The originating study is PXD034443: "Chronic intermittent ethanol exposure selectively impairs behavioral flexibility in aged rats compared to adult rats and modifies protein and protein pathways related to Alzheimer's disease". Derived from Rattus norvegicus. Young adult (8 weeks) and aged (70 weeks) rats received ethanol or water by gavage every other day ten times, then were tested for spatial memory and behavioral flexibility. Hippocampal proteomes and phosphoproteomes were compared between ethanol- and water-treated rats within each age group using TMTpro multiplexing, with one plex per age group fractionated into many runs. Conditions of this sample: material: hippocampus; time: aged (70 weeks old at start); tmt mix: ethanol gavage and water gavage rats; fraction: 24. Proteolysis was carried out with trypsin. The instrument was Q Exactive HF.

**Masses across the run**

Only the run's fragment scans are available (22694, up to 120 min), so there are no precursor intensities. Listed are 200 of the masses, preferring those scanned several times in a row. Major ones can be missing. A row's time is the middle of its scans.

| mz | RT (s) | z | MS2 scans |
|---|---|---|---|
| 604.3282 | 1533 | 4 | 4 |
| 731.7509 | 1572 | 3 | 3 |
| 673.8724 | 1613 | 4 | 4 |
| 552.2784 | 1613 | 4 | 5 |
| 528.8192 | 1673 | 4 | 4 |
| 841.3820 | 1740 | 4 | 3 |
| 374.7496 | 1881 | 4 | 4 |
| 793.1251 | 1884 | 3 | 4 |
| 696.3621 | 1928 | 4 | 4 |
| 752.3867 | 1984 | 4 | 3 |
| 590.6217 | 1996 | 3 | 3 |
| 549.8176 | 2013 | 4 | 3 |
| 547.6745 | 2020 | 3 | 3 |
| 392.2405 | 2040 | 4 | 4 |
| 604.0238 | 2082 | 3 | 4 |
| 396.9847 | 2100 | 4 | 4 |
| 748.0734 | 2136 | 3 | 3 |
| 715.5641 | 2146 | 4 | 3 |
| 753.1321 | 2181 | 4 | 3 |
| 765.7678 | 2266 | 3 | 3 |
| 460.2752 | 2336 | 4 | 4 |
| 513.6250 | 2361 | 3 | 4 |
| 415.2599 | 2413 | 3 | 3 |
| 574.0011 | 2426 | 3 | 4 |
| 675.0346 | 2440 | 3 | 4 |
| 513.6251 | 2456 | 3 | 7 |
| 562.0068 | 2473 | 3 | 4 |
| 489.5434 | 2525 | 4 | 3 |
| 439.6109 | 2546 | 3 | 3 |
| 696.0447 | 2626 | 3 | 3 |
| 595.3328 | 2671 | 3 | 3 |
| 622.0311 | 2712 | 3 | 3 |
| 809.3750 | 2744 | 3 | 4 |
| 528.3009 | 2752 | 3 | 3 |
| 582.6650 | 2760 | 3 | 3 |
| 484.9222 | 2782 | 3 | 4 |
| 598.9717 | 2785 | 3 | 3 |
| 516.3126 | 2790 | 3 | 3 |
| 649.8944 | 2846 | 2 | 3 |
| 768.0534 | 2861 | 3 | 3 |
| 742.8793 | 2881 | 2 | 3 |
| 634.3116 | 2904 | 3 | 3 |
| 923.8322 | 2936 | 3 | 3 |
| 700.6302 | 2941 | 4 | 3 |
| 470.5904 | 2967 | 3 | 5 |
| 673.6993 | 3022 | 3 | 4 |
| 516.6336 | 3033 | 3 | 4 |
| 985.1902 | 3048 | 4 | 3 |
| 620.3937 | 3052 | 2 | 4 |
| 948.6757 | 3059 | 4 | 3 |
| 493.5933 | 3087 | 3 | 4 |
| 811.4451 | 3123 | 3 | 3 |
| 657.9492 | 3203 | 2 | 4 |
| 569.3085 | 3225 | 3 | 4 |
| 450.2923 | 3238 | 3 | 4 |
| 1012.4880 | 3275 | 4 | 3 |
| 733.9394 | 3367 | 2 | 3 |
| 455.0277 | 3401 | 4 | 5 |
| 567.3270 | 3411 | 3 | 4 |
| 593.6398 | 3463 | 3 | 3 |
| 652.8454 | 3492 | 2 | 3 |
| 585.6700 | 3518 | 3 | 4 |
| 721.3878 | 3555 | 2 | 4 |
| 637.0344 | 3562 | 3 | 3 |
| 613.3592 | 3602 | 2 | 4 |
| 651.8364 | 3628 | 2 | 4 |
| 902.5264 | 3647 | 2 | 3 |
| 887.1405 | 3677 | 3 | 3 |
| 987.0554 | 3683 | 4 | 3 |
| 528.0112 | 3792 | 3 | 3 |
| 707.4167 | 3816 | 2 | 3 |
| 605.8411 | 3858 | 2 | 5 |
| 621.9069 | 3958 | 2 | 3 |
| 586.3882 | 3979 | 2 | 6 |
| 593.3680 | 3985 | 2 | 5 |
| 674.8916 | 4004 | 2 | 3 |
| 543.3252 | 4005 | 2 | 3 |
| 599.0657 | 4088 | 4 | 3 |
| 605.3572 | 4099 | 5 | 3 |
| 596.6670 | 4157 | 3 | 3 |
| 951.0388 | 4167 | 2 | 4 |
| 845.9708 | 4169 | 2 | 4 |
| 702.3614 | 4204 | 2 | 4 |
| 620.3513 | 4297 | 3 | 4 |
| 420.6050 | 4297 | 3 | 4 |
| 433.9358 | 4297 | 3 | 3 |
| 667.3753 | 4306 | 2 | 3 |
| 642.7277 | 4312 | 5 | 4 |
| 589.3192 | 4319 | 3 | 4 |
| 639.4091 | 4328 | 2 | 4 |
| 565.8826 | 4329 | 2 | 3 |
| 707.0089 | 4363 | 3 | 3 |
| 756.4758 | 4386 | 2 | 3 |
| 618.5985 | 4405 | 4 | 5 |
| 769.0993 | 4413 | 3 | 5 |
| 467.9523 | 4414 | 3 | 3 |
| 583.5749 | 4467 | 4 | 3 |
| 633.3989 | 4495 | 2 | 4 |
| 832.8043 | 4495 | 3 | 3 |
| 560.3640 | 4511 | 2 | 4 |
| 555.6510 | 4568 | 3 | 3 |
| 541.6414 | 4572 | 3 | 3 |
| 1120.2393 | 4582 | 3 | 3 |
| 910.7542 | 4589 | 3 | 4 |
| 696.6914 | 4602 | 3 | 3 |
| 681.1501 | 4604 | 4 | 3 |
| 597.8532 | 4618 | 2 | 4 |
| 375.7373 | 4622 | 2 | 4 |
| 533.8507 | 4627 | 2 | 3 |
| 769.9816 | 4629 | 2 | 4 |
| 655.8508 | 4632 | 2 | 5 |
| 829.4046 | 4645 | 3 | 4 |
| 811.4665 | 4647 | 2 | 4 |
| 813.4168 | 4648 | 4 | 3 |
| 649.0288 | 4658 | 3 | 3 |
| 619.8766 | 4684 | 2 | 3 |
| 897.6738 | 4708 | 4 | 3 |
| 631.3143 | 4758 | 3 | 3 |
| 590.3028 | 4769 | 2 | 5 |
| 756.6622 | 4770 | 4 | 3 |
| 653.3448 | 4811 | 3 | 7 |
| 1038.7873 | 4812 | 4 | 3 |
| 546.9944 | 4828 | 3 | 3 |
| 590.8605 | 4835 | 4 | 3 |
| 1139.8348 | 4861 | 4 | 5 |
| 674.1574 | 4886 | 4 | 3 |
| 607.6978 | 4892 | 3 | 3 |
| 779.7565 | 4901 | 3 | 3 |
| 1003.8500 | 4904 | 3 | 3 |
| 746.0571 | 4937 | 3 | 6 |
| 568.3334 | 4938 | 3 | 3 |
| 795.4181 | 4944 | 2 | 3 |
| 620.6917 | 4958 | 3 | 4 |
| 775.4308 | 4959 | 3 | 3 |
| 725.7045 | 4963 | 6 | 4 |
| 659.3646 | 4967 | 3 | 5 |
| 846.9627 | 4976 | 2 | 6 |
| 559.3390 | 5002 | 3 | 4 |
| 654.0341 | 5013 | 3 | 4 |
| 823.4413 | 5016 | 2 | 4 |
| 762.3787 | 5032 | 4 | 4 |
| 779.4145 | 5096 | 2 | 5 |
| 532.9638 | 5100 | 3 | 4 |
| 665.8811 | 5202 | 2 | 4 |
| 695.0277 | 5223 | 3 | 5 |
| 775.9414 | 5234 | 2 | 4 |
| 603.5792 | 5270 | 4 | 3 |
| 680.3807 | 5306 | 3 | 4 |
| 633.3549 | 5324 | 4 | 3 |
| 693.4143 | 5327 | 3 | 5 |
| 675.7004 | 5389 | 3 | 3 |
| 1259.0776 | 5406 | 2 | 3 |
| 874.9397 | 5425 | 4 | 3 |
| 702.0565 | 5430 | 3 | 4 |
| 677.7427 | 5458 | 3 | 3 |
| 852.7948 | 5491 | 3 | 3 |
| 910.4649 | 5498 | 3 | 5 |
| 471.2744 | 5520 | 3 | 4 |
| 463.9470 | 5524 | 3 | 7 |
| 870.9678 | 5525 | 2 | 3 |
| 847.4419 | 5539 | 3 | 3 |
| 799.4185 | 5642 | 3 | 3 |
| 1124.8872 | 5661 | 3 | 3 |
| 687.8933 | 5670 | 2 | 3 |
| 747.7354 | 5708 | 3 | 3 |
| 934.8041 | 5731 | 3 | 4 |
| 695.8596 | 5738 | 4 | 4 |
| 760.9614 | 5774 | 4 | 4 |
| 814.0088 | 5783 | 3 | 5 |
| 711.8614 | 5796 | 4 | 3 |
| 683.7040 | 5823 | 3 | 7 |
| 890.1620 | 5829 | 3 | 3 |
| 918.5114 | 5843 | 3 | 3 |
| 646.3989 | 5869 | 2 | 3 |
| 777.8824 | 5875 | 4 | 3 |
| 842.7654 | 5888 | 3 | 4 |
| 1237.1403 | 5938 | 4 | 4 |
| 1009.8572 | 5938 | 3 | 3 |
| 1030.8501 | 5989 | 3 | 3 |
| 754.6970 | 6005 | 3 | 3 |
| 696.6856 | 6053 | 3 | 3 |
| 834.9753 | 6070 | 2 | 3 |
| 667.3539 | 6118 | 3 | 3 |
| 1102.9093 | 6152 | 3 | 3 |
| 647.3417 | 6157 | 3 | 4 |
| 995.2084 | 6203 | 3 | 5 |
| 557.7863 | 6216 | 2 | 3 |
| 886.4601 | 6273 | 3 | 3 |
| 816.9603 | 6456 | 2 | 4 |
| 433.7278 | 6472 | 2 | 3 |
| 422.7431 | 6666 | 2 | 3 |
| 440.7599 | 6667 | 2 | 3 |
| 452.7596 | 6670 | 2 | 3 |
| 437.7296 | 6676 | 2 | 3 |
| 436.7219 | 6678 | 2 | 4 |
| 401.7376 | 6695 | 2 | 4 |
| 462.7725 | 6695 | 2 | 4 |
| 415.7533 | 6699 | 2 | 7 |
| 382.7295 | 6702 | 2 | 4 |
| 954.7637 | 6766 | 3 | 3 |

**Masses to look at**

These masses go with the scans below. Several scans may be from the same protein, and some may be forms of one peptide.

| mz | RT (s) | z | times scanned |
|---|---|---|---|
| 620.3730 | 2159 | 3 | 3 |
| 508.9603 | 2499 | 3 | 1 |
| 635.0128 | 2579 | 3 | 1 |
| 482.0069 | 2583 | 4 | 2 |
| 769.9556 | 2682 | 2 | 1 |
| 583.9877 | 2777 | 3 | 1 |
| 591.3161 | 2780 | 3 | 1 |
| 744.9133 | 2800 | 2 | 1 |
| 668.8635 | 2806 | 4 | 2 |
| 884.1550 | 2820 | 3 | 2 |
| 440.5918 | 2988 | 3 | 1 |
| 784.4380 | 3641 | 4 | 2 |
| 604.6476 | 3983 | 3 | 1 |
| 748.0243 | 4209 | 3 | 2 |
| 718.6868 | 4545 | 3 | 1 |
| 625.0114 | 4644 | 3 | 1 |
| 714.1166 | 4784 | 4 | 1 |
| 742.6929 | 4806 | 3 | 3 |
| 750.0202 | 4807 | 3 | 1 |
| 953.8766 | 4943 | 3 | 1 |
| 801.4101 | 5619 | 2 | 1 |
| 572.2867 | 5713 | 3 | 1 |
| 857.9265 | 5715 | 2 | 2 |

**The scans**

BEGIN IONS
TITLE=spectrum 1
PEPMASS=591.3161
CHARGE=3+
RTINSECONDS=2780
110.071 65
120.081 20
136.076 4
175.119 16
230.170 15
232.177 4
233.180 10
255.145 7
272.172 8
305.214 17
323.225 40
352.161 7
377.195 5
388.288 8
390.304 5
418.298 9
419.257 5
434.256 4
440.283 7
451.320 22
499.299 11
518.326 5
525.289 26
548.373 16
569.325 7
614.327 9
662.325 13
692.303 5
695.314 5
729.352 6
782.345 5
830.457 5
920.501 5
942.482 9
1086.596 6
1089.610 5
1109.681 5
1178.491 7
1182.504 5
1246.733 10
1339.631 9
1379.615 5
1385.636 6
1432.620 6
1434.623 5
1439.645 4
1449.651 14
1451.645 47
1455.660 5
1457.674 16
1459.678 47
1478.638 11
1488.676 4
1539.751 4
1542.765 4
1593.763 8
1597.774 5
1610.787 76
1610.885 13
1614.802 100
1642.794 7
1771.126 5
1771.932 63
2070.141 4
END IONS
Proposed peptides:
* (tmtpro)-LQTASDESYK(tmtpro) and a sodium ion in place of a proton (+21.982 Da), position not fixed by the fragments, probability 0.25
Ion assignments:
  136.076 Imm-Y
  305.214 whole tag
  390.304 a(1)
  418.298 b(1)
  451.320 y(1)
  830.457 y(4)
  942.482 b(6)
  1771.932 parent

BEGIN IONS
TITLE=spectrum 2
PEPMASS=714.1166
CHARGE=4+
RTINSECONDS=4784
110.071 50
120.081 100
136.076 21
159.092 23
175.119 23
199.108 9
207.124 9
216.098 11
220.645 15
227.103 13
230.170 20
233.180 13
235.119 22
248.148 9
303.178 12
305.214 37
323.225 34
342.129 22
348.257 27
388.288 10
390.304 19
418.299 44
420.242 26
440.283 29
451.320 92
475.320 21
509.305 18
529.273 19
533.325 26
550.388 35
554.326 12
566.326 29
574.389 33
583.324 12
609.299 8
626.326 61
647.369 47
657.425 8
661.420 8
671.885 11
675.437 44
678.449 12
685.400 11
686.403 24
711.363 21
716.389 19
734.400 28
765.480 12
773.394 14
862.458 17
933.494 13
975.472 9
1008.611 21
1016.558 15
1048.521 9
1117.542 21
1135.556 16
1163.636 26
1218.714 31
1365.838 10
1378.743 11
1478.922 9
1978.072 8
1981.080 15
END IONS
Proposed peptides:
* (tmtpro)-DLNSQADSLMTSSAFDTSQVK(tmtpro), probability 0.99
Ion assignments:
  120.081 Imm-F
  305.214 whole tag
  420.242 b(1)
  451.320 y(1)
  533.325 b(2)
  550.388 y(2)
  647.369 b(3)
  661.420 y(3)-17
  678.449 y(3)
  716.389 b(4)-18
  734.400 b(4)
  765.480 y(4)
  862.458 b(5)
  933.494 b(6)
  1048.521 b(7)
  1117.542 b(8)-18
  1135.556 b(8)
Looks chimeric with: (tmtpro)-LGVTPEDFSNFPPEQR [z=3] - y(1) 175.119, y(2) 303.178, b(2) 475.320, y(4) 529.273, b(3) 574.389, y(5) 626.326, b(4) 675.437, y(6) 773.394, b(7) 1016.558

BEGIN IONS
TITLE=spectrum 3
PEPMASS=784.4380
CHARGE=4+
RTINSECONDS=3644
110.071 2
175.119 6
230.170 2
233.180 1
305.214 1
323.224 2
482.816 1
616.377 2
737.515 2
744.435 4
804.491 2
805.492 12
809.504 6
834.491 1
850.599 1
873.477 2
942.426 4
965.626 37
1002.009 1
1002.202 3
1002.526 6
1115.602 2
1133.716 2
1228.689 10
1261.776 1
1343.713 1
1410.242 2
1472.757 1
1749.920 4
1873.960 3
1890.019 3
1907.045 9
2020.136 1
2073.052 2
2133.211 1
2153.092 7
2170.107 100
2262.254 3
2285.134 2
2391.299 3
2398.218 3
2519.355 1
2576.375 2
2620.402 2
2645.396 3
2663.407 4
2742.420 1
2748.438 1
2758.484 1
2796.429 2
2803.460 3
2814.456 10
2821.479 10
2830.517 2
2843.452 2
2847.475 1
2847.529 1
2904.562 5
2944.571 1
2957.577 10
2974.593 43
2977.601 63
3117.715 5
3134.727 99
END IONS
Proposed peptides:
* (tmtpro)-K(tmtpro)LDPAQSASREN(deam)LLEEQGSIALR, probability 0.99
Ion assignments:
  175.119 y(1)
  305.214 whole tag
  616.377 y(6)
  737.515 b(1)
  744.435 y(7)
  850.599 b(2)
  873.477 y(8)
  965.626 b(3)
  1002.526 y(9)
  1115.602 y(10)
  1133.716 b(5)
  1228.689 y(11)
  1261.776 b(6)
  1343.713 y(12)
  1472.757 y(13)
  1873.960 y(17)
  1890.019 b(12)-17
  1907.045 b(12)
  2020.136 b(13)
  2073.052 y(19)
  2133.211 b(14)
  2153.092 y(20)-17
  2170.107 y(20)
  2262.254 b(15)
  2285.134 y(21)
  2391.299 b(16)
  2398.218 y(22)
  2519.355 b(17)
  2576.375 b(18)
  2645.396 b(19)-18
  2663.407 b(19)
  2758.484 b(20)-18
  2830.517 b(21)-17
  2847.529 b(21)
  3134.727 parent

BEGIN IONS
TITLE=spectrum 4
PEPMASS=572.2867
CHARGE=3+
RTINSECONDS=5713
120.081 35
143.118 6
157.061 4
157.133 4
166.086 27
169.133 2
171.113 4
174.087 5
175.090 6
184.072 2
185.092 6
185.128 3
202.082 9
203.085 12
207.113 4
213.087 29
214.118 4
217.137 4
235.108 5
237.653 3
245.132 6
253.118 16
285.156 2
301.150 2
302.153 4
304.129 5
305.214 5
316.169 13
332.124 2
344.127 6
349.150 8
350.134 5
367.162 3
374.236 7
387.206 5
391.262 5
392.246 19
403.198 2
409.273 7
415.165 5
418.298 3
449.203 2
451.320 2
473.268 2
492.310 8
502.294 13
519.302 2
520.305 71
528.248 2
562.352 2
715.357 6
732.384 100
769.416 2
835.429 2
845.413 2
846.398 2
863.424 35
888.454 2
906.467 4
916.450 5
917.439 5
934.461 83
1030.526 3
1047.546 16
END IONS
Proposed peptides:
* (tmtpro)-SQPDMAIMAVNSF, probability 0.99
Ion assignments:
  120.081 Imm-F
  143.118 internal AV-28
  157.133 internal AI-28
  166.086 y(1)
  171.113 internal AV
  174.087 internal NS-28
  175.090 internal MA-28
  184.072 internal NS-18
  185.092 internal PD-28
  185.128 internal AI
  202.082 internal NS
  203.085 internal MA
  213.087 internal PD
  214.118 internal VN
  217.137 internal IM-28
  235.108 y(2)-18
  245.132 internal IM
  253.118 y(2)
  285.156 internal AVN
  301.150 internal VNS
  302.153 internal MAV
  305.214 whole tag
  316.169 internal MAI
  344.127 internal PDM
  349.150 y(3)-18
  350.134 y(3)-17
  367.162 y(3)
  387.206 internal AIMA
  392.246 b(1)
  415.165 internal PDMA
  449.203 y(4)-17
  492.310 a(2)
  502.294 b(2)-18
  520.305 b(2)
  528.248 internal PDMAI
  715.357 b(4)-17
  732.384 b(4)
  835.429 a(5)
  845.413 b(5)-18
  846.398 b(5)-17
  863.424 b(5)
  906.467 a(6)
  916.450 b(6)-18
  917.439 b(6)-17
  934.461 b(6)
  1030.526 b(7)-17
  1047.546 b(7)

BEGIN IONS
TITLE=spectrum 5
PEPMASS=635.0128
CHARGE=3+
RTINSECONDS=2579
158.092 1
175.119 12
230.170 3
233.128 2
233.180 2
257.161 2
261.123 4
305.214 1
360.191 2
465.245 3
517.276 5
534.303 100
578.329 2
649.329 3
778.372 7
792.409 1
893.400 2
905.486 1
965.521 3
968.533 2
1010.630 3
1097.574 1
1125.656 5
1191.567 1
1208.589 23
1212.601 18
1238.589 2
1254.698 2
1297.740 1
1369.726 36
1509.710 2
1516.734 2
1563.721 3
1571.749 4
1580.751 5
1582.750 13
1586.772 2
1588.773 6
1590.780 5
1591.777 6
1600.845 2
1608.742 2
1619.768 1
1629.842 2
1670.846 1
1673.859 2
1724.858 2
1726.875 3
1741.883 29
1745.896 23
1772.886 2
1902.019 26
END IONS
Proposed peptides:
* (tmtpro)-C(cam)LK(tmtpro)DEDPYVR, probability 0.99
Ion assignments:
  158.092 y(1)-17
  175.119 y(1)
  233.128 internal PY-28
  257.161 y(2)-17
  261.123 internal PY
  305.214 whole tag
  360.191 internal PYV
  465.245 b(1)
  517.276 y(4)-17
  534.303 y(4)
  578.329 b(2)
  649.329 y(5)
  778.372 y(6)
  792.409 internal K(tmtpro)DED
  893.400 y(7)
  1010.630 b(3)
  1125.656 b(4)
  1254.698 b(5)
  1369.726 b(6)
  1629.842 b(8)

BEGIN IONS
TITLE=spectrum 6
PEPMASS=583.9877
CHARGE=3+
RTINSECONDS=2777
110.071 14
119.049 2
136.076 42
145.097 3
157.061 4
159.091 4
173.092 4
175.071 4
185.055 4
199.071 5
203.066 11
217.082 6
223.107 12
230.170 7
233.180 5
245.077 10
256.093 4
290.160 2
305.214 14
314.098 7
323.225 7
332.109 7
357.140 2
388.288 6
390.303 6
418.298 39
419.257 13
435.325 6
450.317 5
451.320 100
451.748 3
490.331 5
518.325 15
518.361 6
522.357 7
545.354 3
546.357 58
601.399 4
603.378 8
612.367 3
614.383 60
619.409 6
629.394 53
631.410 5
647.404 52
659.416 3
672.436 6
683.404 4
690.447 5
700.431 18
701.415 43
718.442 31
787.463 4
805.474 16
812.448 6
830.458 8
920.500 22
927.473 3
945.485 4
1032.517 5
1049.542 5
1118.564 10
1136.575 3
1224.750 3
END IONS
Proposed peptides:
* (tmtpro)-LQTASDESYK(tmtpro), probability 0.99
Ion assignments:
  136.076 Imm-Y
  145.097 internal TA-28
  173.092 internal TA
  175.071 internal SD-28
  185.055 internal SD-18
  199.071 internal ES-18
  203.066 internal SD
  217.082 internal ES
  245.077 internal DE
  305.214 whole tag
  314.098 internal SDE-18
  332.109 internal SDE
  390.303 a(1)
  418.298 b(1)
  451.320 y(1)
  518.361 a(2)
  546.357 b(2)
  614.383 y(2)
  619.409 a(3)
  629.394 b(3)-18
  647.404 b(3)
  683.404 y(3)-18
  690.447 a(4)
  700.431 b(4)-18
  701.415 y(3)
  718.442 b(4)
  787.463 b(5)-18
  805.474 b(5)
  812.448 y(4)-18
  830.458 y(4)
  920.500 b(6)
  927.473 y(5)-18
  945.485 y(5)
  1032.517 y(6)
  1049.542 b(7)
  1118.564 b(8)-18
  1136.575 b(8)

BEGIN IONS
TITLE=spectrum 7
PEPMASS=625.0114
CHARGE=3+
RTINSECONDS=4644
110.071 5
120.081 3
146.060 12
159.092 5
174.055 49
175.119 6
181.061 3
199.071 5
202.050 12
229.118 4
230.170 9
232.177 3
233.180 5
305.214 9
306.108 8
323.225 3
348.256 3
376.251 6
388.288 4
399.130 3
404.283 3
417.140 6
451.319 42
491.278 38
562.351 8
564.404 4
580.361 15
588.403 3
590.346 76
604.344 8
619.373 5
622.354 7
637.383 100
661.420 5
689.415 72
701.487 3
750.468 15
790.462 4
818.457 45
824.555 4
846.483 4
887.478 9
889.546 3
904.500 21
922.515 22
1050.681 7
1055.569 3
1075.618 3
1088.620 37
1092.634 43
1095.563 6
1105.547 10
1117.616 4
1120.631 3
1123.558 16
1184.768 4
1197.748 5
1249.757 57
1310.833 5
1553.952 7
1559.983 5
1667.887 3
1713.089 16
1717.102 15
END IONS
Proposed peptides:
* (tmtpro)-ADVVESW(diox)IGEK(tmtpro), probability 0.90
Ion assignments:
  159.092 Imm-W
  229.118 internal VE
  305.214 whole tag
  306.108 internal SW(diox)
  348.256 a(1)
  376.251 b(1)
  451.319 y(1)
  491.278 b(2)
  562.351 a(3)
  580.361 y(2)
  590.346 b(3)
  619.373 y(3)-18
  637.383 y(3)
  661.420 a(4)
  689.415 b(4)
  750.468 y(4)
  790.462 a(5)
  818.457 b(5)
  887.478 b(6)-18
  1055.569 y(6)
  1095.563 a(7)
  1105.547 b(7)-18
  1123.558 b(7)

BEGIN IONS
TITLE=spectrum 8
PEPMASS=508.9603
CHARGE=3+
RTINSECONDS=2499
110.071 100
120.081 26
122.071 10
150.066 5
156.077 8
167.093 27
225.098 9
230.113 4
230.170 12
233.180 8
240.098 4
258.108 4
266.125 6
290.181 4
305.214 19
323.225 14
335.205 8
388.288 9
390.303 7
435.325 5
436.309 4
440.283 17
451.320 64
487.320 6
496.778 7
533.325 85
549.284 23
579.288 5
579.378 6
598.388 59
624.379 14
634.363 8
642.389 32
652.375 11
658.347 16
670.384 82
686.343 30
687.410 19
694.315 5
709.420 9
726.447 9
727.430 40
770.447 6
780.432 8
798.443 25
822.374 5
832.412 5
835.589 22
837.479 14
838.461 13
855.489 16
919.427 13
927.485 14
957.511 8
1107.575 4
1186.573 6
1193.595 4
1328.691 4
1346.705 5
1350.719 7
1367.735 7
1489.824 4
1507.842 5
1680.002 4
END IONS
Proposed peptides:
* (tmtpro)-LN(deam)HQEFK(tmtpro), probability 0.98
Ion assignments:
  110.071 Imm-H
  120.081 Imm-F
  230.113 internal QE-28
  240.098 internal QE-18
  258.108 internal QE
  266.125 internal HQ
  305.214 whole tag
  390.303 a(1)
  451.320 y(1)
  496.778 y(5)^2+
  533.325 b(2)
  598.388 y(2)
  642.389 a(3)
  652.375 b(3)-18
  670.384 b(3)
  709.420 y(3)-18
  727.430 y(3)
  770.447 a(4)
  780.432 b(4)-18
  798.443 b(4)
  837.479 y(4)-18
  838.461 y(4)-17
  855.489 y(4)
  927.485 b(5)
  1107.575 y(6)

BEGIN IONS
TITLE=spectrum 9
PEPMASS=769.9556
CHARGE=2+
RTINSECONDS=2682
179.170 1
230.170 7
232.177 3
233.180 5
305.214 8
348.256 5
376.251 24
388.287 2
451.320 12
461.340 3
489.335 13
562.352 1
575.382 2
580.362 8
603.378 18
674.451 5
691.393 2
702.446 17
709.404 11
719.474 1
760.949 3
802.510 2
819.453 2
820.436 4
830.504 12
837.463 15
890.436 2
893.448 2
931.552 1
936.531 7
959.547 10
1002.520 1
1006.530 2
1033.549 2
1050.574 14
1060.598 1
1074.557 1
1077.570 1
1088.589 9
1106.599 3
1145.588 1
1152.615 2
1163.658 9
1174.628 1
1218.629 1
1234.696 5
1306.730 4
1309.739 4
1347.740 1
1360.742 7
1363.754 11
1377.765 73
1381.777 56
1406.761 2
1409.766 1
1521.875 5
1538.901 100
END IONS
Proposed peptides:
* (tmtpro)-AINVQEEK(tmtpro), probability 0.99
Ion assignments:
  305.214 whole tag
  348.256 a(1)
  376.251 b(1)
  451.320 y(1)
  461.340 a(2)
  489.335 b(2)
  562.352 y(2)-18
  575.382 a(3)
  580.362 y(2)
  603.378 b(3)
  674.451 a(4)
  691.393 y(3)-18
  702.446 b(4)
  709.404 y(3)
  760.949 parent-18^2+
  802.510 a(5)
  819.453 y(4)-18
  820.436 y(4)-17
  830.504 b(5)
  837.463 y(4)
  931.552 a(6)
  936.531 y(5)
  959.547 b(6)
  1033.549 y(6)-17
  1050.574 y(6)
  1060.598 a(7)
  1088.589 b(7)
  1163.658 y(7)
  1538.901 parent

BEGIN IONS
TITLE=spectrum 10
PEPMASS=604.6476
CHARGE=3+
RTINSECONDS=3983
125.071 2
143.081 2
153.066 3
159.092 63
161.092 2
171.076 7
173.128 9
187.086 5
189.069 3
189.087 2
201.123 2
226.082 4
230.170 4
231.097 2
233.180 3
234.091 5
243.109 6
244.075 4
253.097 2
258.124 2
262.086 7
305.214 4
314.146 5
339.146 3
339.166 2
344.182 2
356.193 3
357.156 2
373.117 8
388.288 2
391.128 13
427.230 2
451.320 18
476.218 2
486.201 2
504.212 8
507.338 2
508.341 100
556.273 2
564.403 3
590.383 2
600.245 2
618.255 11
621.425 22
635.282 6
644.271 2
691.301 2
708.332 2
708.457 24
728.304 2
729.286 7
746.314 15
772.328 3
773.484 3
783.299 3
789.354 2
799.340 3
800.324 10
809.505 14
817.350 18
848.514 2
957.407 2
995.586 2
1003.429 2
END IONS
Proposed peptides:
* C(cam)TELNQAWTSLGK(tmtpro), probability 0.99
Ion assignments:
  159.092 Imm-W
  161.092 internal TS-28
  171.076 internal TS-18
  173.128 internal SL-28
  189.087 internal TS
  201.123 internal SL
  231.097 internal TE
  234.091 a(2)
  243.109 internal NQ
  244.075 b(2)-18
  258.124 internal AW
  262.086 b(2)
  305.214 whole tag
  314.146 internal NQA
  344.182 internal TEL
  356.193 internal LNQ
  373.117 b(3)-18
  391.128 b(3)
  427.230 internal LNQA
  451.320 y(1)
  476.218 a(4)
  486.201 b(4)-18
  504.212 b(4)
  508.341 y(2)
  600.245 b(5)-18
  618.255 b(5)
  621.425 y(3)
  708.457 y(4)
  728.304 b(6)-18
  729.286 b(6)-17
  746.314 b(6)
  789.354 a(7)
  799.340 b(7)-18
  800.324 b(7)-17
  809.505 y(5)
  817.350 b(7)
  995.586 y(6)
  1003.429 b(8)

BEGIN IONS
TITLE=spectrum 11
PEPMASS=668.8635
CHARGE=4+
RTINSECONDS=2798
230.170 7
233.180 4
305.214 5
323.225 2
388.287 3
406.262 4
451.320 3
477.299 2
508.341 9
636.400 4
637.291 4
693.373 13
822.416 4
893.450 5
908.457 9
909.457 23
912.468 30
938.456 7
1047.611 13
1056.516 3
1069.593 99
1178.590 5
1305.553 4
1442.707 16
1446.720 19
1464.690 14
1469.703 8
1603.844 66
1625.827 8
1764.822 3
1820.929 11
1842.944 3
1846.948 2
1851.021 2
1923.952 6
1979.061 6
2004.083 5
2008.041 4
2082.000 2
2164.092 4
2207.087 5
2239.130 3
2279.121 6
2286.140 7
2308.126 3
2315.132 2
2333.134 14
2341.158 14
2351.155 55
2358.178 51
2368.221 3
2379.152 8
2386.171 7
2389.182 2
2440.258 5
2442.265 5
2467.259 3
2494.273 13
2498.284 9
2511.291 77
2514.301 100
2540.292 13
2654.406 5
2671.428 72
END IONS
Proposed peptides:
* (tmtpro)-TATDEAYK(tmtpro)DPSNLQGK(tmtpro) and a sodium ion in place of a proton (+21.982 Da), position not fixed by the fragments, probability 0.40
Ion assignments:
  305.214 whole tag
  406.262 b(1)
  451.320 y(1)
  477.299 b(2)
  508.341 y(2)
  636.400 y(3)
  693.373 b(4)
  822.416 b(5)
  893.450 b(6)
  1047.611 y(7)
  1056.516 b(7)
  1625.827 b(9)
  1851.021 y(11)
  1923.952 b(12)

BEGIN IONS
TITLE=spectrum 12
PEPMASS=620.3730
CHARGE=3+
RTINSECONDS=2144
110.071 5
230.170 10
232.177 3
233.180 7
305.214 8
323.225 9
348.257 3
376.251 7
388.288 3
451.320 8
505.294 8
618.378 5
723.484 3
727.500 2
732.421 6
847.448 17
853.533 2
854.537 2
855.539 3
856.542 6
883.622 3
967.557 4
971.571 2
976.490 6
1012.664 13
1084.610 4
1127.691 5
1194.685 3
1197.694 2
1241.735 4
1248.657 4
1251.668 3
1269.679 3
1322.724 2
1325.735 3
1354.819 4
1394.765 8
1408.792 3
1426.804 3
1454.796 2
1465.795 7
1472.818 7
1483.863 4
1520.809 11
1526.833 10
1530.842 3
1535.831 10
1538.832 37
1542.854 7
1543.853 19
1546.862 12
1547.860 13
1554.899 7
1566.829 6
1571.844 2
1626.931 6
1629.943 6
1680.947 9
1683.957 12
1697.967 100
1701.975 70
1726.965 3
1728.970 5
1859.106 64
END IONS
Proposed peptides:
* (tmtpro)-AELNN(deam)EK(tmtpro)K(tmtpro), probability 0.99
Ion assignments:
  305.214 whole tag
  348.257 a(1)
  376.251 b(1)
  451.320 y(1)
  505.294 b(2)
  618.378 b(3)
  732.421 b(4)
  847.448 b(5)
  883.622 y(2)
  976.490 b(6)
  1012.664 y(3)
  1127.691 y(4)
  1241.735 y(5)
  1354.819 y(6)
  1408.792 b(7)
  1483.863 y(7)
  1859.106 parent

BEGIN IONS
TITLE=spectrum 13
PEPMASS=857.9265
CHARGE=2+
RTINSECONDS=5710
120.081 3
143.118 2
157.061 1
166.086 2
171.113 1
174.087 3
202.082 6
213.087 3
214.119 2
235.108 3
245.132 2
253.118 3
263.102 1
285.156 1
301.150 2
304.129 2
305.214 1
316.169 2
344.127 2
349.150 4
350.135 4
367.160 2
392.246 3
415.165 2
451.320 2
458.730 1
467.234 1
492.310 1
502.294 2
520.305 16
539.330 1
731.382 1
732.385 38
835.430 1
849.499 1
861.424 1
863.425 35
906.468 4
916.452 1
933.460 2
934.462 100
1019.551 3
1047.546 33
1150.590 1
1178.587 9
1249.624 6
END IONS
The same neutral mass as scan 4, at another charge and at about the same time. Shared peaks include scan 4's b(2), b(4), b(5), b(6), b(7), y(1), y(2) and y(3).
Proposed peptides:
* (tmtpro)-SQPDMAIMAVNSF, probability 0.99
Ion assignments:
  120.081 Imm-F
  143.118 internal AV-28
  166.086 y(1)
  171.113 internal AV
  174.087 internal NS-28
  202.082 internal NS
  213.087 internal PD
  214.119 internal VN
  235.108 y(2)-18
  245.132 internal IM
  253.118 y(2)
  285.156 internal AVN
  301.150 internal VNS
  305.214 whole tag
  316.169 internal MAI
  344.127 internal PDM
  349.150 y(3)-18
  350.135 y(3)-17
  367.160 y(3)
  392.246 b(1)
  415.165 internal PDMA
  492.310 a(2)
  502.294 b(2)-18
  520.305 b(2)
  732.385 b(4)
  835.430 a(5)
  863.425 b(5)
  906.468 a(6)
  916.452 b(6)-18
  934.462 b(6)
  1019.551 a(7)
  1047.546 b(7)
  1150.590 a(8)
  1178.587 b(8)
  1249.624 b(9)

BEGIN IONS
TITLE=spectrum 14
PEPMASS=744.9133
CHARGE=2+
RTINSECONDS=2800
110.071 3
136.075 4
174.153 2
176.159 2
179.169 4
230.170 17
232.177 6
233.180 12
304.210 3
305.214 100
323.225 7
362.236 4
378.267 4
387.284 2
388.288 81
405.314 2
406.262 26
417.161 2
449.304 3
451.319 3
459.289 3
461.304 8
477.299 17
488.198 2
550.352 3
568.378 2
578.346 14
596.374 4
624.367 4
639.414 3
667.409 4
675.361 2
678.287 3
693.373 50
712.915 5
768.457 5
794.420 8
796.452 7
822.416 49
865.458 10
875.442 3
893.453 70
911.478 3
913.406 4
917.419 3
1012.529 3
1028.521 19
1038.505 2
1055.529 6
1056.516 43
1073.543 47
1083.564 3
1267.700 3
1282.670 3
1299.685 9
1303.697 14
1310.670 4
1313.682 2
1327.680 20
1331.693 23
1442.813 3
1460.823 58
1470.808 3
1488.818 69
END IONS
Proposed peptides: unknown

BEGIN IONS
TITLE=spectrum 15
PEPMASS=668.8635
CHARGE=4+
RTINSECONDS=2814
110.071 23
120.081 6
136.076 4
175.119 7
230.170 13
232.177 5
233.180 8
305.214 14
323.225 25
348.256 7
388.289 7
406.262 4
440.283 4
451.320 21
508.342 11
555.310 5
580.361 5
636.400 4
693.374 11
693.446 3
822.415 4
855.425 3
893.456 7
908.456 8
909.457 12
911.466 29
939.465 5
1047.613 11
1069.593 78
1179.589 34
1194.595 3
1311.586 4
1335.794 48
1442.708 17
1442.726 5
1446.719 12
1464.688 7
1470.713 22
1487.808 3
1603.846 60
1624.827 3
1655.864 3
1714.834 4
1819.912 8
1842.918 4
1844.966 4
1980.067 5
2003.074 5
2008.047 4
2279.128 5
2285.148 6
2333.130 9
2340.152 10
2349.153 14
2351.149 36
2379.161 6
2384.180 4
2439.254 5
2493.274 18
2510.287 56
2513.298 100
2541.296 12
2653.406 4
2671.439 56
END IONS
Proposed peptides:
* (tmtpro)-TATDEAYK(tmtpro)DPSNLQGK(tmtpro) with a sodium ion in place of a proton (+21.982 Da); the site is not settled, probability 0.40
Ion assignments:
  136.076 Imm-Y
  305.214 whole tag
  406.262 b(1)
  451.320 y(1)
  508.342 y(2)
  636.400 y(3)
  693.374 b(4)
  822.415 b(5)
  893.456 b(6)
  1047.613 y(7)
  1980.067 y(12)

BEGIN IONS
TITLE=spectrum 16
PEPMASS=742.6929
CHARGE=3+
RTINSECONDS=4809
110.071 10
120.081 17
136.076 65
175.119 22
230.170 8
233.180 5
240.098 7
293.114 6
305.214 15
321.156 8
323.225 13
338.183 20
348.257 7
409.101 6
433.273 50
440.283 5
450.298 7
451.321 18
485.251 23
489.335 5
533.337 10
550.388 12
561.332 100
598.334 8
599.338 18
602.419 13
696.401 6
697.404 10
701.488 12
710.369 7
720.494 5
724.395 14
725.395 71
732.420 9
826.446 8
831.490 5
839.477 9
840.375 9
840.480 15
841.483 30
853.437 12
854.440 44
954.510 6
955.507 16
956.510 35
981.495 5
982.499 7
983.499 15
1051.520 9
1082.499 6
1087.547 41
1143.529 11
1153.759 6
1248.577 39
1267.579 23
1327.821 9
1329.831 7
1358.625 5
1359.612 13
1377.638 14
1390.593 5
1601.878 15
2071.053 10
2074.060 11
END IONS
Proposed peptides:
* (tmtpro)-QQYEQC(cam)MDLQLFYR, probability 0.99
Ion assignments:
  120.081 Imm-F
  136.076 Imm-Y
  175.119 y(1)
  305.214 whole tag
  321.156 y(2)-17
  338.183 y(2)
  433.273 b(1)
  485.251 y(3)
  533.337 a(2)
  561.332 b(2)
  598.334 y(4)
  696.401 a(3)
  724.395 b(3)
  839.477 y(6)
  853.437 b(4)
  954.510 y(7)
  981.495 b(5)

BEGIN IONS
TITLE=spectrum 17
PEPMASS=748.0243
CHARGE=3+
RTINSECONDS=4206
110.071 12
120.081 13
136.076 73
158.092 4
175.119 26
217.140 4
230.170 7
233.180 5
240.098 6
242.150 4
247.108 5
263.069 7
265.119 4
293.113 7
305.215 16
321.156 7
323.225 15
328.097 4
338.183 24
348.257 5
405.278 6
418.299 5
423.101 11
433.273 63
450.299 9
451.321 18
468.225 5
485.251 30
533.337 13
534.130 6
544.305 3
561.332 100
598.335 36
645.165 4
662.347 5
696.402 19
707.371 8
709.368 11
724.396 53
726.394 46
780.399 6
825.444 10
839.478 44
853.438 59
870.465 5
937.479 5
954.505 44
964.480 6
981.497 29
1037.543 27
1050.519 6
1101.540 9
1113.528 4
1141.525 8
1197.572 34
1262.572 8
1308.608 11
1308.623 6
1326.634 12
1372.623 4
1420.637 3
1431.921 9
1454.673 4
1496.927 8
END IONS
Relative to scan 16, this peptide measures about 15.99 Da heavier. Shared peaks include scan 16's b(4), b(5), y(1), y(2), y(3), y(4), y(6) and y(7).
Proposed peptides:
* (tmtpro)-QQYEQC(cam)M(ox)DLQLFYR, probability 0.99
Ion assignments:
  120.081 Imm-F
  136.076 Imm-Y
  158.092 y(1)-17
  175.119 y(1)
  242.150 internal LQ
  263.069 internal M(ox)D
  265.119 internal YE-28
  293.113 internal YE
  305.215 whole tag
  321.156 y(2)-17
  338.183 y(2)
  405.278 a(1)
  423.101 internal C(cam)M(ox)D
  433.273 b(1)
  468.225 y(3)-17
  485.251 y(3)
  533.337 a(2)
  544.305 b(2)-17
  561.332 b(2)
  598.335 y(4)
  696.402 a(3)
  707.371 b(3)-17
  709.368 y(5)-17
  724.396 b(3)
  726.394 y(5)
  825.444 a(4)
  839.478 y(6)
  853.438 b(4)
  937.479 y(7)-17
  954.505 y(7)
  981.497 b(5)
  1037.543 y(8)-64
  1101.540 y(8)
  1113.528 a(6)
  1141.525 b(6)
  1197.572 y(9)-64
  1454.673 y(11)-64

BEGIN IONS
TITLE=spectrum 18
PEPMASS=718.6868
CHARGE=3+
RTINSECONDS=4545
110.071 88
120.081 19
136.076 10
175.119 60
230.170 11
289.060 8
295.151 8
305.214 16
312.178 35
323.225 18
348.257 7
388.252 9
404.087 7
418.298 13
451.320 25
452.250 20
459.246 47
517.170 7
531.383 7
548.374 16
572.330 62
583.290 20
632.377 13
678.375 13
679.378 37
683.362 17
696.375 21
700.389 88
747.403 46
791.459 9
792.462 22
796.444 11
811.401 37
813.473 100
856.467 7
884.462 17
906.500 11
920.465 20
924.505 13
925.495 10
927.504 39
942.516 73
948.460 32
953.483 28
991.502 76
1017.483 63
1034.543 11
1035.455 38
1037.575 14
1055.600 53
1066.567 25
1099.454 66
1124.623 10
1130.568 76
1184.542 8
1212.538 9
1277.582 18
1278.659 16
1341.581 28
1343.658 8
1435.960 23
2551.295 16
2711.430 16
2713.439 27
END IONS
Proposed peptides:
* (tmtpro)-M(ox)MLDHC(triox)LELQLFHR, probability 0.85
* (tmtpro)-MM(ox)LDHC(triox)LELQLFHR, probability 0.05
Ion assignments (first sequence):
  110.071 Imm-H
  120.081 Imm-F
  175.119 y(1)
  289.060 internal HC(triox)
  295.151 y(2)-17
  305.214 whole tag
  312.178 y(2)
  404.087 internal DHC(triox)
  452.250 b(1)
  459.246 y(3)
  517.170 internal LDHC(triox)
  572.330 y(4)
  583.290 b(2)
  632.377 b(3)-64
  683.362 y(5)-17
  696.375 b(3)
  700.389 y(5)
  747.403 b(4)-64
  796.444 y(6)-17
  811.401 b(4)
  813.473 y(6)
  884.462 b(5)-64
  920.465 a(5)
  924.505 y(7)-18
  925.495 y(7)-17
  942.516 y(7)
  948.460 b(5)
  1035.455 b(6)-64
  1055.600 y(8)
  1099.454 b(6)
  1184.542 a(7)
  1212.538 b(7)
  1277.582 b(8)-64
  1341.581 b(8)
  1343.658 y(10)

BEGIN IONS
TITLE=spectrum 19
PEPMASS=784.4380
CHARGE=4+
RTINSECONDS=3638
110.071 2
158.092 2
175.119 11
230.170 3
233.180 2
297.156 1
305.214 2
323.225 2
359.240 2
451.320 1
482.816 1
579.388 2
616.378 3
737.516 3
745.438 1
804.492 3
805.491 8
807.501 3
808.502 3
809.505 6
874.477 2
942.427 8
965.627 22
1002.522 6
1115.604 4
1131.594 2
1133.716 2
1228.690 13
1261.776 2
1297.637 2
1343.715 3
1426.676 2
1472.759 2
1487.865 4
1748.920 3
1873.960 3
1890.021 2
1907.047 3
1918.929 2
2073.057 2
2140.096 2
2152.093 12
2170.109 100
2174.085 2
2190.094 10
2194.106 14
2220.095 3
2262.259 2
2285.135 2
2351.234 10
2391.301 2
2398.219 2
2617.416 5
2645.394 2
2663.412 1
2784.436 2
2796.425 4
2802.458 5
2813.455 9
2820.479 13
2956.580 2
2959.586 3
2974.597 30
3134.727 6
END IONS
The same precursor as scan 3 and at about the same time. The peaks in common include scan 3's y(11), y(12), y(13), y(17), y(19), y(20), y(21) and y(22).
Proposed peptides:
* (tmtpro)-K(tmtpro)LDPAQSASREN(deam)LLEEQGSIALR, probability 0.99
Ion assignments:
  158.092 y(1)-17
  175.119 y(1)
  297.156 internal PAQ
  305.214 whole tag
  359.240 y(3)
  616.378 y(6)
  737.516 b(1)
  965.627 b(3)
  1002.522 y(9)
  1115.604 y(10)
  1133.716 b(5)
  1228.690 y(11)
  1261.776 b(6)
  1343.715 y(12)
  1472.759 y(13)
  1873.960 y(17)
  1890.021 b(12)-17
  1907.047 b(12)
  2073.057 y(19)
  2152.093 y(20)-18
  2170.109 y(20)
  2262.259 b(15)
  2285.135 y(21)
  2391.301 b(16)
  2398.219 y(22)
  2645.394 b(19)-18
  2663.412 b(19)
  3134.727 parent

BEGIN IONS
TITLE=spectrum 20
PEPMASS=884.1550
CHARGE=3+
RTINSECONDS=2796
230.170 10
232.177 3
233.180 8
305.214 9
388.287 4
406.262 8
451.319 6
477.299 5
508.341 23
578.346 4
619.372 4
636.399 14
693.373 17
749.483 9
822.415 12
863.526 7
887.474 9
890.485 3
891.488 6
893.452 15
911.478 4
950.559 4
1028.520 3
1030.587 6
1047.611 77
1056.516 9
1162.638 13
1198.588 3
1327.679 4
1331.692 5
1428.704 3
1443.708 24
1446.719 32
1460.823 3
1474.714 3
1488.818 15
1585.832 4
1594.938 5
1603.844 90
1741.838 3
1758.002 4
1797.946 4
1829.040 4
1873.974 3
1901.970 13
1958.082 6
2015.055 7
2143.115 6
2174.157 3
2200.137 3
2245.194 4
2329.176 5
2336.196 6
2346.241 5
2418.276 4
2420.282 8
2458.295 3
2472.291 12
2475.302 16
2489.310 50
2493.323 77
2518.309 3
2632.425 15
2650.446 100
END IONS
Proposed peptides:
* (tmtpro)-TATDEAYK(tmtpro)DPSNLQGK(tmtpro), probability 0.99
Ion assignments:
  305.214 whole tag
  406.262 b(1)
  451.319 y(1)
  477.299 b(2)
  508.341 y(2)
  578.346 b(3)
  619.372 y(3)-17
  636.399 y(3)
  693.373 b(4)
  749.483 y(4)
  822.415 b(5)
  863.526 y(5)
  893.452 b(6)
  950.559 y(6)
  1028.520 a(7)
  1030.587 y(7)-17
  1047.611 y(7)
  1056.516 b(7)
  1162.638 y(8)
  1460.823 a(8)
  1488.818 b(8)
  1585.832 b(9)-18
  1594.938 y(9)
  1603.844 b(9)
  1758.002 y(10)
  1829.040 y(11)
  1873.974 a(12)
  1901.970 b(12)
  1958.082 y(12)
  2015.055 b(13)
  2143.115 b(14)
  2174.157 y(14)
  2200.137 b(15)
  2245.194 y(15)
  2650.446 parent

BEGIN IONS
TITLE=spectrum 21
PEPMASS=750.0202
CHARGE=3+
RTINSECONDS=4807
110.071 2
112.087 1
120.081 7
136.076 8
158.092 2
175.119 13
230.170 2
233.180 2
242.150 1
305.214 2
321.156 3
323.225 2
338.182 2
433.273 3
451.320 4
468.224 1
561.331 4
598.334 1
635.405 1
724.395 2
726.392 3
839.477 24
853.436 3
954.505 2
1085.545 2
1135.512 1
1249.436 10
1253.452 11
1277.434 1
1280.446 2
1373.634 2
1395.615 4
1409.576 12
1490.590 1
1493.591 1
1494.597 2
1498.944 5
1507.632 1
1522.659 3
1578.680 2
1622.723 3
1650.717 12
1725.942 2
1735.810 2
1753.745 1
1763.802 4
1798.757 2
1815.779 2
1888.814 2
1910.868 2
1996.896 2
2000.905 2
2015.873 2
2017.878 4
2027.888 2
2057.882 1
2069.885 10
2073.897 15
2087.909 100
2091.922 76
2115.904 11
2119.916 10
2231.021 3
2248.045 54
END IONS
Compared with scan 16, the neutral mass is about 21.98 Da heavier. Shared peaks include scan 16's b(1), b(2), b(3), y(1), y(2), y(4), y(6) and y(7).
Proposed peptides:
* (tmtpro)-QQYEQC(cam)MDLQLFYR, carrying a sodium ion in place of a proton (+21.982 Da) at an undetermined site, probability 0.90
Ion assignments:
  112.087 Imm-R-17
  120.081 Imm-F
  136.076 Imm-Y
  158.092 y(1)-17
  175.119 y(1)
  305.214 whole tag
  321.156 y(2)-17
  338.182 y(2)
  433.273 b(1)
  468.224 y(3)-17
  561.331 b(2)
  598.334 y(4)
  724.395 b(3)
  726.392 y(5)
  839.477 y(6)
  954.505 y(7)
  1085.545 y(8)
  1373.634 y(10)
  1409.576 b(8)
  1507.632 y(11)-17
  1522.659 b(9)
  1622.723 a(10)
  1650.717 b(10)
  1735.810 a(11)
  1763.802 b(11)
  1798.757 y(13)-17
  1815.779 y(13)
  1910.868 b(12)
  2248.045 parent

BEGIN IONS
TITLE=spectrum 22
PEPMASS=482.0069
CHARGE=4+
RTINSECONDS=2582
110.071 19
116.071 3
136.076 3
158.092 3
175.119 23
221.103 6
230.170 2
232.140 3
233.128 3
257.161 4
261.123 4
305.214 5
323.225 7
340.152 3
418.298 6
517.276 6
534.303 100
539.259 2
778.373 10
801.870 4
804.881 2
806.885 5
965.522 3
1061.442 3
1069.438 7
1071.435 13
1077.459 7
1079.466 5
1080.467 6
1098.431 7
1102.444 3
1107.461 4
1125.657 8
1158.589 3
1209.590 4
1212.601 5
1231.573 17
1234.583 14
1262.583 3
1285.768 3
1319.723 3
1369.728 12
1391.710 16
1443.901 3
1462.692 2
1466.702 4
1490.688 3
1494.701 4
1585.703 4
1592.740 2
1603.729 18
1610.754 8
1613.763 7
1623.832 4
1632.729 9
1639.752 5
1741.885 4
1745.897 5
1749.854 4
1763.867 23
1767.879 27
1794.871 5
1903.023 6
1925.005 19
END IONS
Proposed peptides:
* (tmtpro)-C(cam)LK(tmtpro)DEDPYVR + a sodium ion in place of a proton (+21.982 Da) (site open), probability 0.40
Ion assignments:
  136.076 Imm-Y
  158.092 y(1)-17
  175.119 y(1)
  257.161 y(2)-17
  305.214 whole tag
  517.276 y(4)-17
  534.303 y(4)
  1125.657 b(4)
  1391.710 b(6)
  1925.005 parent

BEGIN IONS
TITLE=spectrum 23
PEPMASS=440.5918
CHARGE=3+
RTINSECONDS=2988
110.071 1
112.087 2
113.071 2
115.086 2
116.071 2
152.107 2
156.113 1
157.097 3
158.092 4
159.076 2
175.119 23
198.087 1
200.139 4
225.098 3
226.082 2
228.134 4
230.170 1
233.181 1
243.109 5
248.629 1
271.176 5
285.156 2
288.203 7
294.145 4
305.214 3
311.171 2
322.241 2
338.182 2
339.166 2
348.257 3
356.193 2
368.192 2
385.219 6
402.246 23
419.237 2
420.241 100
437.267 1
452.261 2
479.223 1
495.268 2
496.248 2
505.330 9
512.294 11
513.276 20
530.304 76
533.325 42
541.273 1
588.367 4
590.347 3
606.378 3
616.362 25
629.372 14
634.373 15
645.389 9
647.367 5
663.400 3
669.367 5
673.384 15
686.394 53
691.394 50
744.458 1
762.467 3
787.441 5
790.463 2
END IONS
Proposed peptides:
* (tmtpro)-DLTGVQNLR, probability 0.99
Ion assignments:
  112.087 Imm-R-17
  157.097 internal GV
  158.092 y(1)-17
  159.076 internal TG
  175.119 y(1)
  200.139 internal VQ-28
  228.134 internal VQ
  243.109 internal QN
  271.176 y(2)-17
  285.156 internal GVQ
  288.203 y(2)
  305.214 whole tag
  356.193 internal QNL
  385.219 y(3)-17
  402.246 y(3)
  420.241 b(1)
  505.330 a(2)
  512.294 y(4)-18
  513.276 y(4)-17
  530.304 y(4)
  533.325 b(2)
  606.378 a(3)
  616.362 b(3)-18
  629.372 y(5)
  634.373 b(3)
  663.400 a(4)
  669.367 y(6)-17
  673.384 b(4)-18
  686.394 y(6)
  691.394 b(4)
  762.467 a(5)
  787.441 y(7)
  790.463 b(5)

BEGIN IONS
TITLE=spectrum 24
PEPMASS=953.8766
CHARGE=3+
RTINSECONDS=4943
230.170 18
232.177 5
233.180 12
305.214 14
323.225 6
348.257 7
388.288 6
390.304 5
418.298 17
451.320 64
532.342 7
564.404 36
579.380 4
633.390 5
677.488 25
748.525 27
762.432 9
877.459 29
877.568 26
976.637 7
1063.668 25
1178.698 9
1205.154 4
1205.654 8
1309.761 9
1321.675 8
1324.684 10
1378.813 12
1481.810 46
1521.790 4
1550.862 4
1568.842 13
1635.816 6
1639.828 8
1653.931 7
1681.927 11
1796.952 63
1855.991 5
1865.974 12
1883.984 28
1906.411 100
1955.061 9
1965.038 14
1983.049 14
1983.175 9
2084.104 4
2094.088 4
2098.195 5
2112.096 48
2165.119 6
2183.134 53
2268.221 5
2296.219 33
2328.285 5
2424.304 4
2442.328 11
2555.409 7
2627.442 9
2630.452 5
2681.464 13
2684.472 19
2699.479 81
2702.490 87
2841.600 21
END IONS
Proposed peptides:
* (tmtpro)-LNTEDK(tmtpro)GDSLDSVEALIK(tmtpro), probability 0.99
Ion assignments:
  305.214 whole tag
  390.304 a(1)
  418.298 b(1)
  451.320 y(1)
  532.342 b(2)
  564.404 y(2)
  633.390 b(3)
  677.488 y(3)
  748.525 y(4)
  762.432 b(4)
  877.459 b(5)
  877.568 y(5)
  976.637 y(6)
  1063.668 y(7)
  1178.698 y(8)
  1205.154 b(17)^2+
  1205.654 b(17)^2+ isotope
  1309.761 b(6)
  1378.813 y(10)
  1481.810 b(8)
  1550.862 y(12)
  1568.842 b(9)
  1653.931 a(10)
  1681.927 b(10)
  1796.952 b(11)
  1855.991 a(12)
  1865.974 b(12)-18
  1883.984 b(12)
  1955.061 a(13)
  1965.038 b(13)-18
  1983.049 b(13)
  1983.175 y(13)
  2084.104 a(14)
  2094.088 b(14)-18
  2098.195 y(14)
  2112.096 b(14)
  2165.119 b(15)-18
  2183.134 b(15)
  2268.221 a(16)
  2296.219 b(16)
  2328.285 y(16)
  2424.304 y(17)-18
  2442.328 y(17)

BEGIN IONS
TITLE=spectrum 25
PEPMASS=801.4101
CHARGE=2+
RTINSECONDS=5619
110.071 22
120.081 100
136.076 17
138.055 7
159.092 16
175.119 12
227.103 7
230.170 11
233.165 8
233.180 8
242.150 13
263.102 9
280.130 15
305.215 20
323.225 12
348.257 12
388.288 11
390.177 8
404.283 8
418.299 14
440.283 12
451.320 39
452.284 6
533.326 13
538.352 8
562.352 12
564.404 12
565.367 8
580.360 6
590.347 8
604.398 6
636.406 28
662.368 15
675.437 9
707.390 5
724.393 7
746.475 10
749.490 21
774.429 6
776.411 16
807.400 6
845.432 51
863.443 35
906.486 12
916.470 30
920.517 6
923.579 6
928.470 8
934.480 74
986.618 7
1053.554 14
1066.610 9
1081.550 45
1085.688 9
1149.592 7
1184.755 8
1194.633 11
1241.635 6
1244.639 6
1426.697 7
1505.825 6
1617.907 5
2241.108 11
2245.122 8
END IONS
Proposed peptides:
* (tmtpro)-LDENSAFLQFN, probability 0.99
Ion assignments:
  120.081 Imm-F
  242.150 internal LQ
  263.102 y(2)-17
  280.130 y(2)
  305.215 whole tag
  390.177 y(3)-18
  418.299 b(1)
  533.326 b(2)
  662.368 b(3)
  776.411 b(4)
  845.432 b(5)-18
  863.443 b(5)
  906.486 a(6)
  916.470 b(6)-18
  934.480 b(6)
  1053.554 a(7)
  1081.550 b(7)
  1194.633 b(8)

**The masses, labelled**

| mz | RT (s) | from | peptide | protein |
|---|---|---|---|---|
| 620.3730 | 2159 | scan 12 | (tmtpro)-AELNN(deam)EK(tmtpro)K(tmtpro) | Ap2b1 |
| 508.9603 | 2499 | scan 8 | (tmtpro)-LN(deam)HQEFK(tmtpro) | Sptan1 |
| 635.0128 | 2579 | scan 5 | (tmtpro)-C(cam)LK(tmtpro)DEDPYVR | Ap2b1 (or a close relative) |
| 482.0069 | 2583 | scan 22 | (tmtpro)-C(cam)LK(tmtpro)DEDPYVR with a sodium ion in place of a proton (+21.982 Da) (unlocalised) (only a guess) | Ap2b1 (or a close relative), if the peptide is right |
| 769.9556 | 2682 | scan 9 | (tmtpro)-AINVQEEK(tmtpro) | Sptan1 |
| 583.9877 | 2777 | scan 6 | (tmtpro)-LQTASDESYK(tmtpro) | Sptan1 |
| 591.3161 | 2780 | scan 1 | (tmtpro)-LQTASDESYK(tmtpro) + a sodium ion in place of a proton (+21.982 Da) (site open) (only a guess) | Sptan1, if the peptide is right |
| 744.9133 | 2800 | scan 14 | unlabelled | - |
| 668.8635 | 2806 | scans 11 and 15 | (tmtpro)-TATDEAYK(tmtpro)DPSNLQGK(tmtpro) and a sodium ion in place of a proton (+21.982 Da), position not fixed by the fragments (only a guess) | Sptan1, if the peptide is right |
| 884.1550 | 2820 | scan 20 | (tmtpro)-TATDEAYK(tmtpro)DPSNLQGK(tmtpro) | Sptan1 |
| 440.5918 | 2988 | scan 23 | (tmtpro)-DLTGVQNLR | Sptan1 |
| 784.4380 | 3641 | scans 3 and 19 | (tmtpro)-K(tmtpro)LDPAQSASREN(deam)LLEEQGSIALR | Sptan1 |
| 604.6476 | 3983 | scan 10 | C(cam)TELNQAWTSLGK(tmtpro) | Sptan1 |
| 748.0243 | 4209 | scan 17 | (tmtpro)-QQYEQC(cam)M(ox)DLQLFYR | Sptan1 |
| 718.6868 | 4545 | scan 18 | (tmtpro)-M(ox)MLDHC(triox)LELQLFHR (site uncertain) | Sptan1 |
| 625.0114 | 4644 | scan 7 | (tmtpro)-ADVVESW(diox)IGEK(tmtpro) | Sptan1 |
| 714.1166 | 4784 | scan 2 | (tmtpro)-DLNSQADSLMTSSAFDTSQVK(tmtpro) | Sptan1 |
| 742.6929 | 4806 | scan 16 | (tmtpro)-QQYEQC(cam)MDLQLFYR | Sptan1 |
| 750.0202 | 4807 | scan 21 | (tmtpro)-QQYEQC(cam)MDLQLFYR and a sodium ion in place of a proton (+21.982 Da), position not fixed by the fragments | Sptan1 |
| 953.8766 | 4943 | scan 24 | (tmtpro)-LNTEDK(tmtpro)GDSLDSVEALIK(tmtpro) | Sptan1 |
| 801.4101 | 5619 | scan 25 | (tmtpro)-LDENSAFLQFN | Sptan1 |
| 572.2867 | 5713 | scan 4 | (tmtpro)-SQPDMAIMAVNSF | Ap2b1 |
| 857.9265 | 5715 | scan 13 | (tmtpro)-SQPDMAIMAVNSF | Ap2b1 |

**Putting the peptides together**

- Scans 2, 3, 6, 7, 8, 9, 10, 16, 17, 18, 19, 20, 21, 23, 24 and 25: 13 peptides of Spectrin alpha chain, non-erythrocytic 1 (Sptan1, P16086). These scans cover residues 461-474, 595-610, 1023-1045, 1314-1326, 1439-1452, 1468-1485, 1493-1500, 1571-1580, 1716-1736, 1795-1803, 1972-1982, 1985-1995 and 2343-2349 of its 2472 residues. Scans 1, 11 and 15 may belong here too.
- Scans 4, 5, 12 and 13: 3 peptides of AP-2 complex subunit beta (Ap2b1, P62944). These scans cover residues 20-27, 79-91 and 129-138 of its 937 residues. 1 of the peptides could also come from a close relative. Scan 22 may belong here too.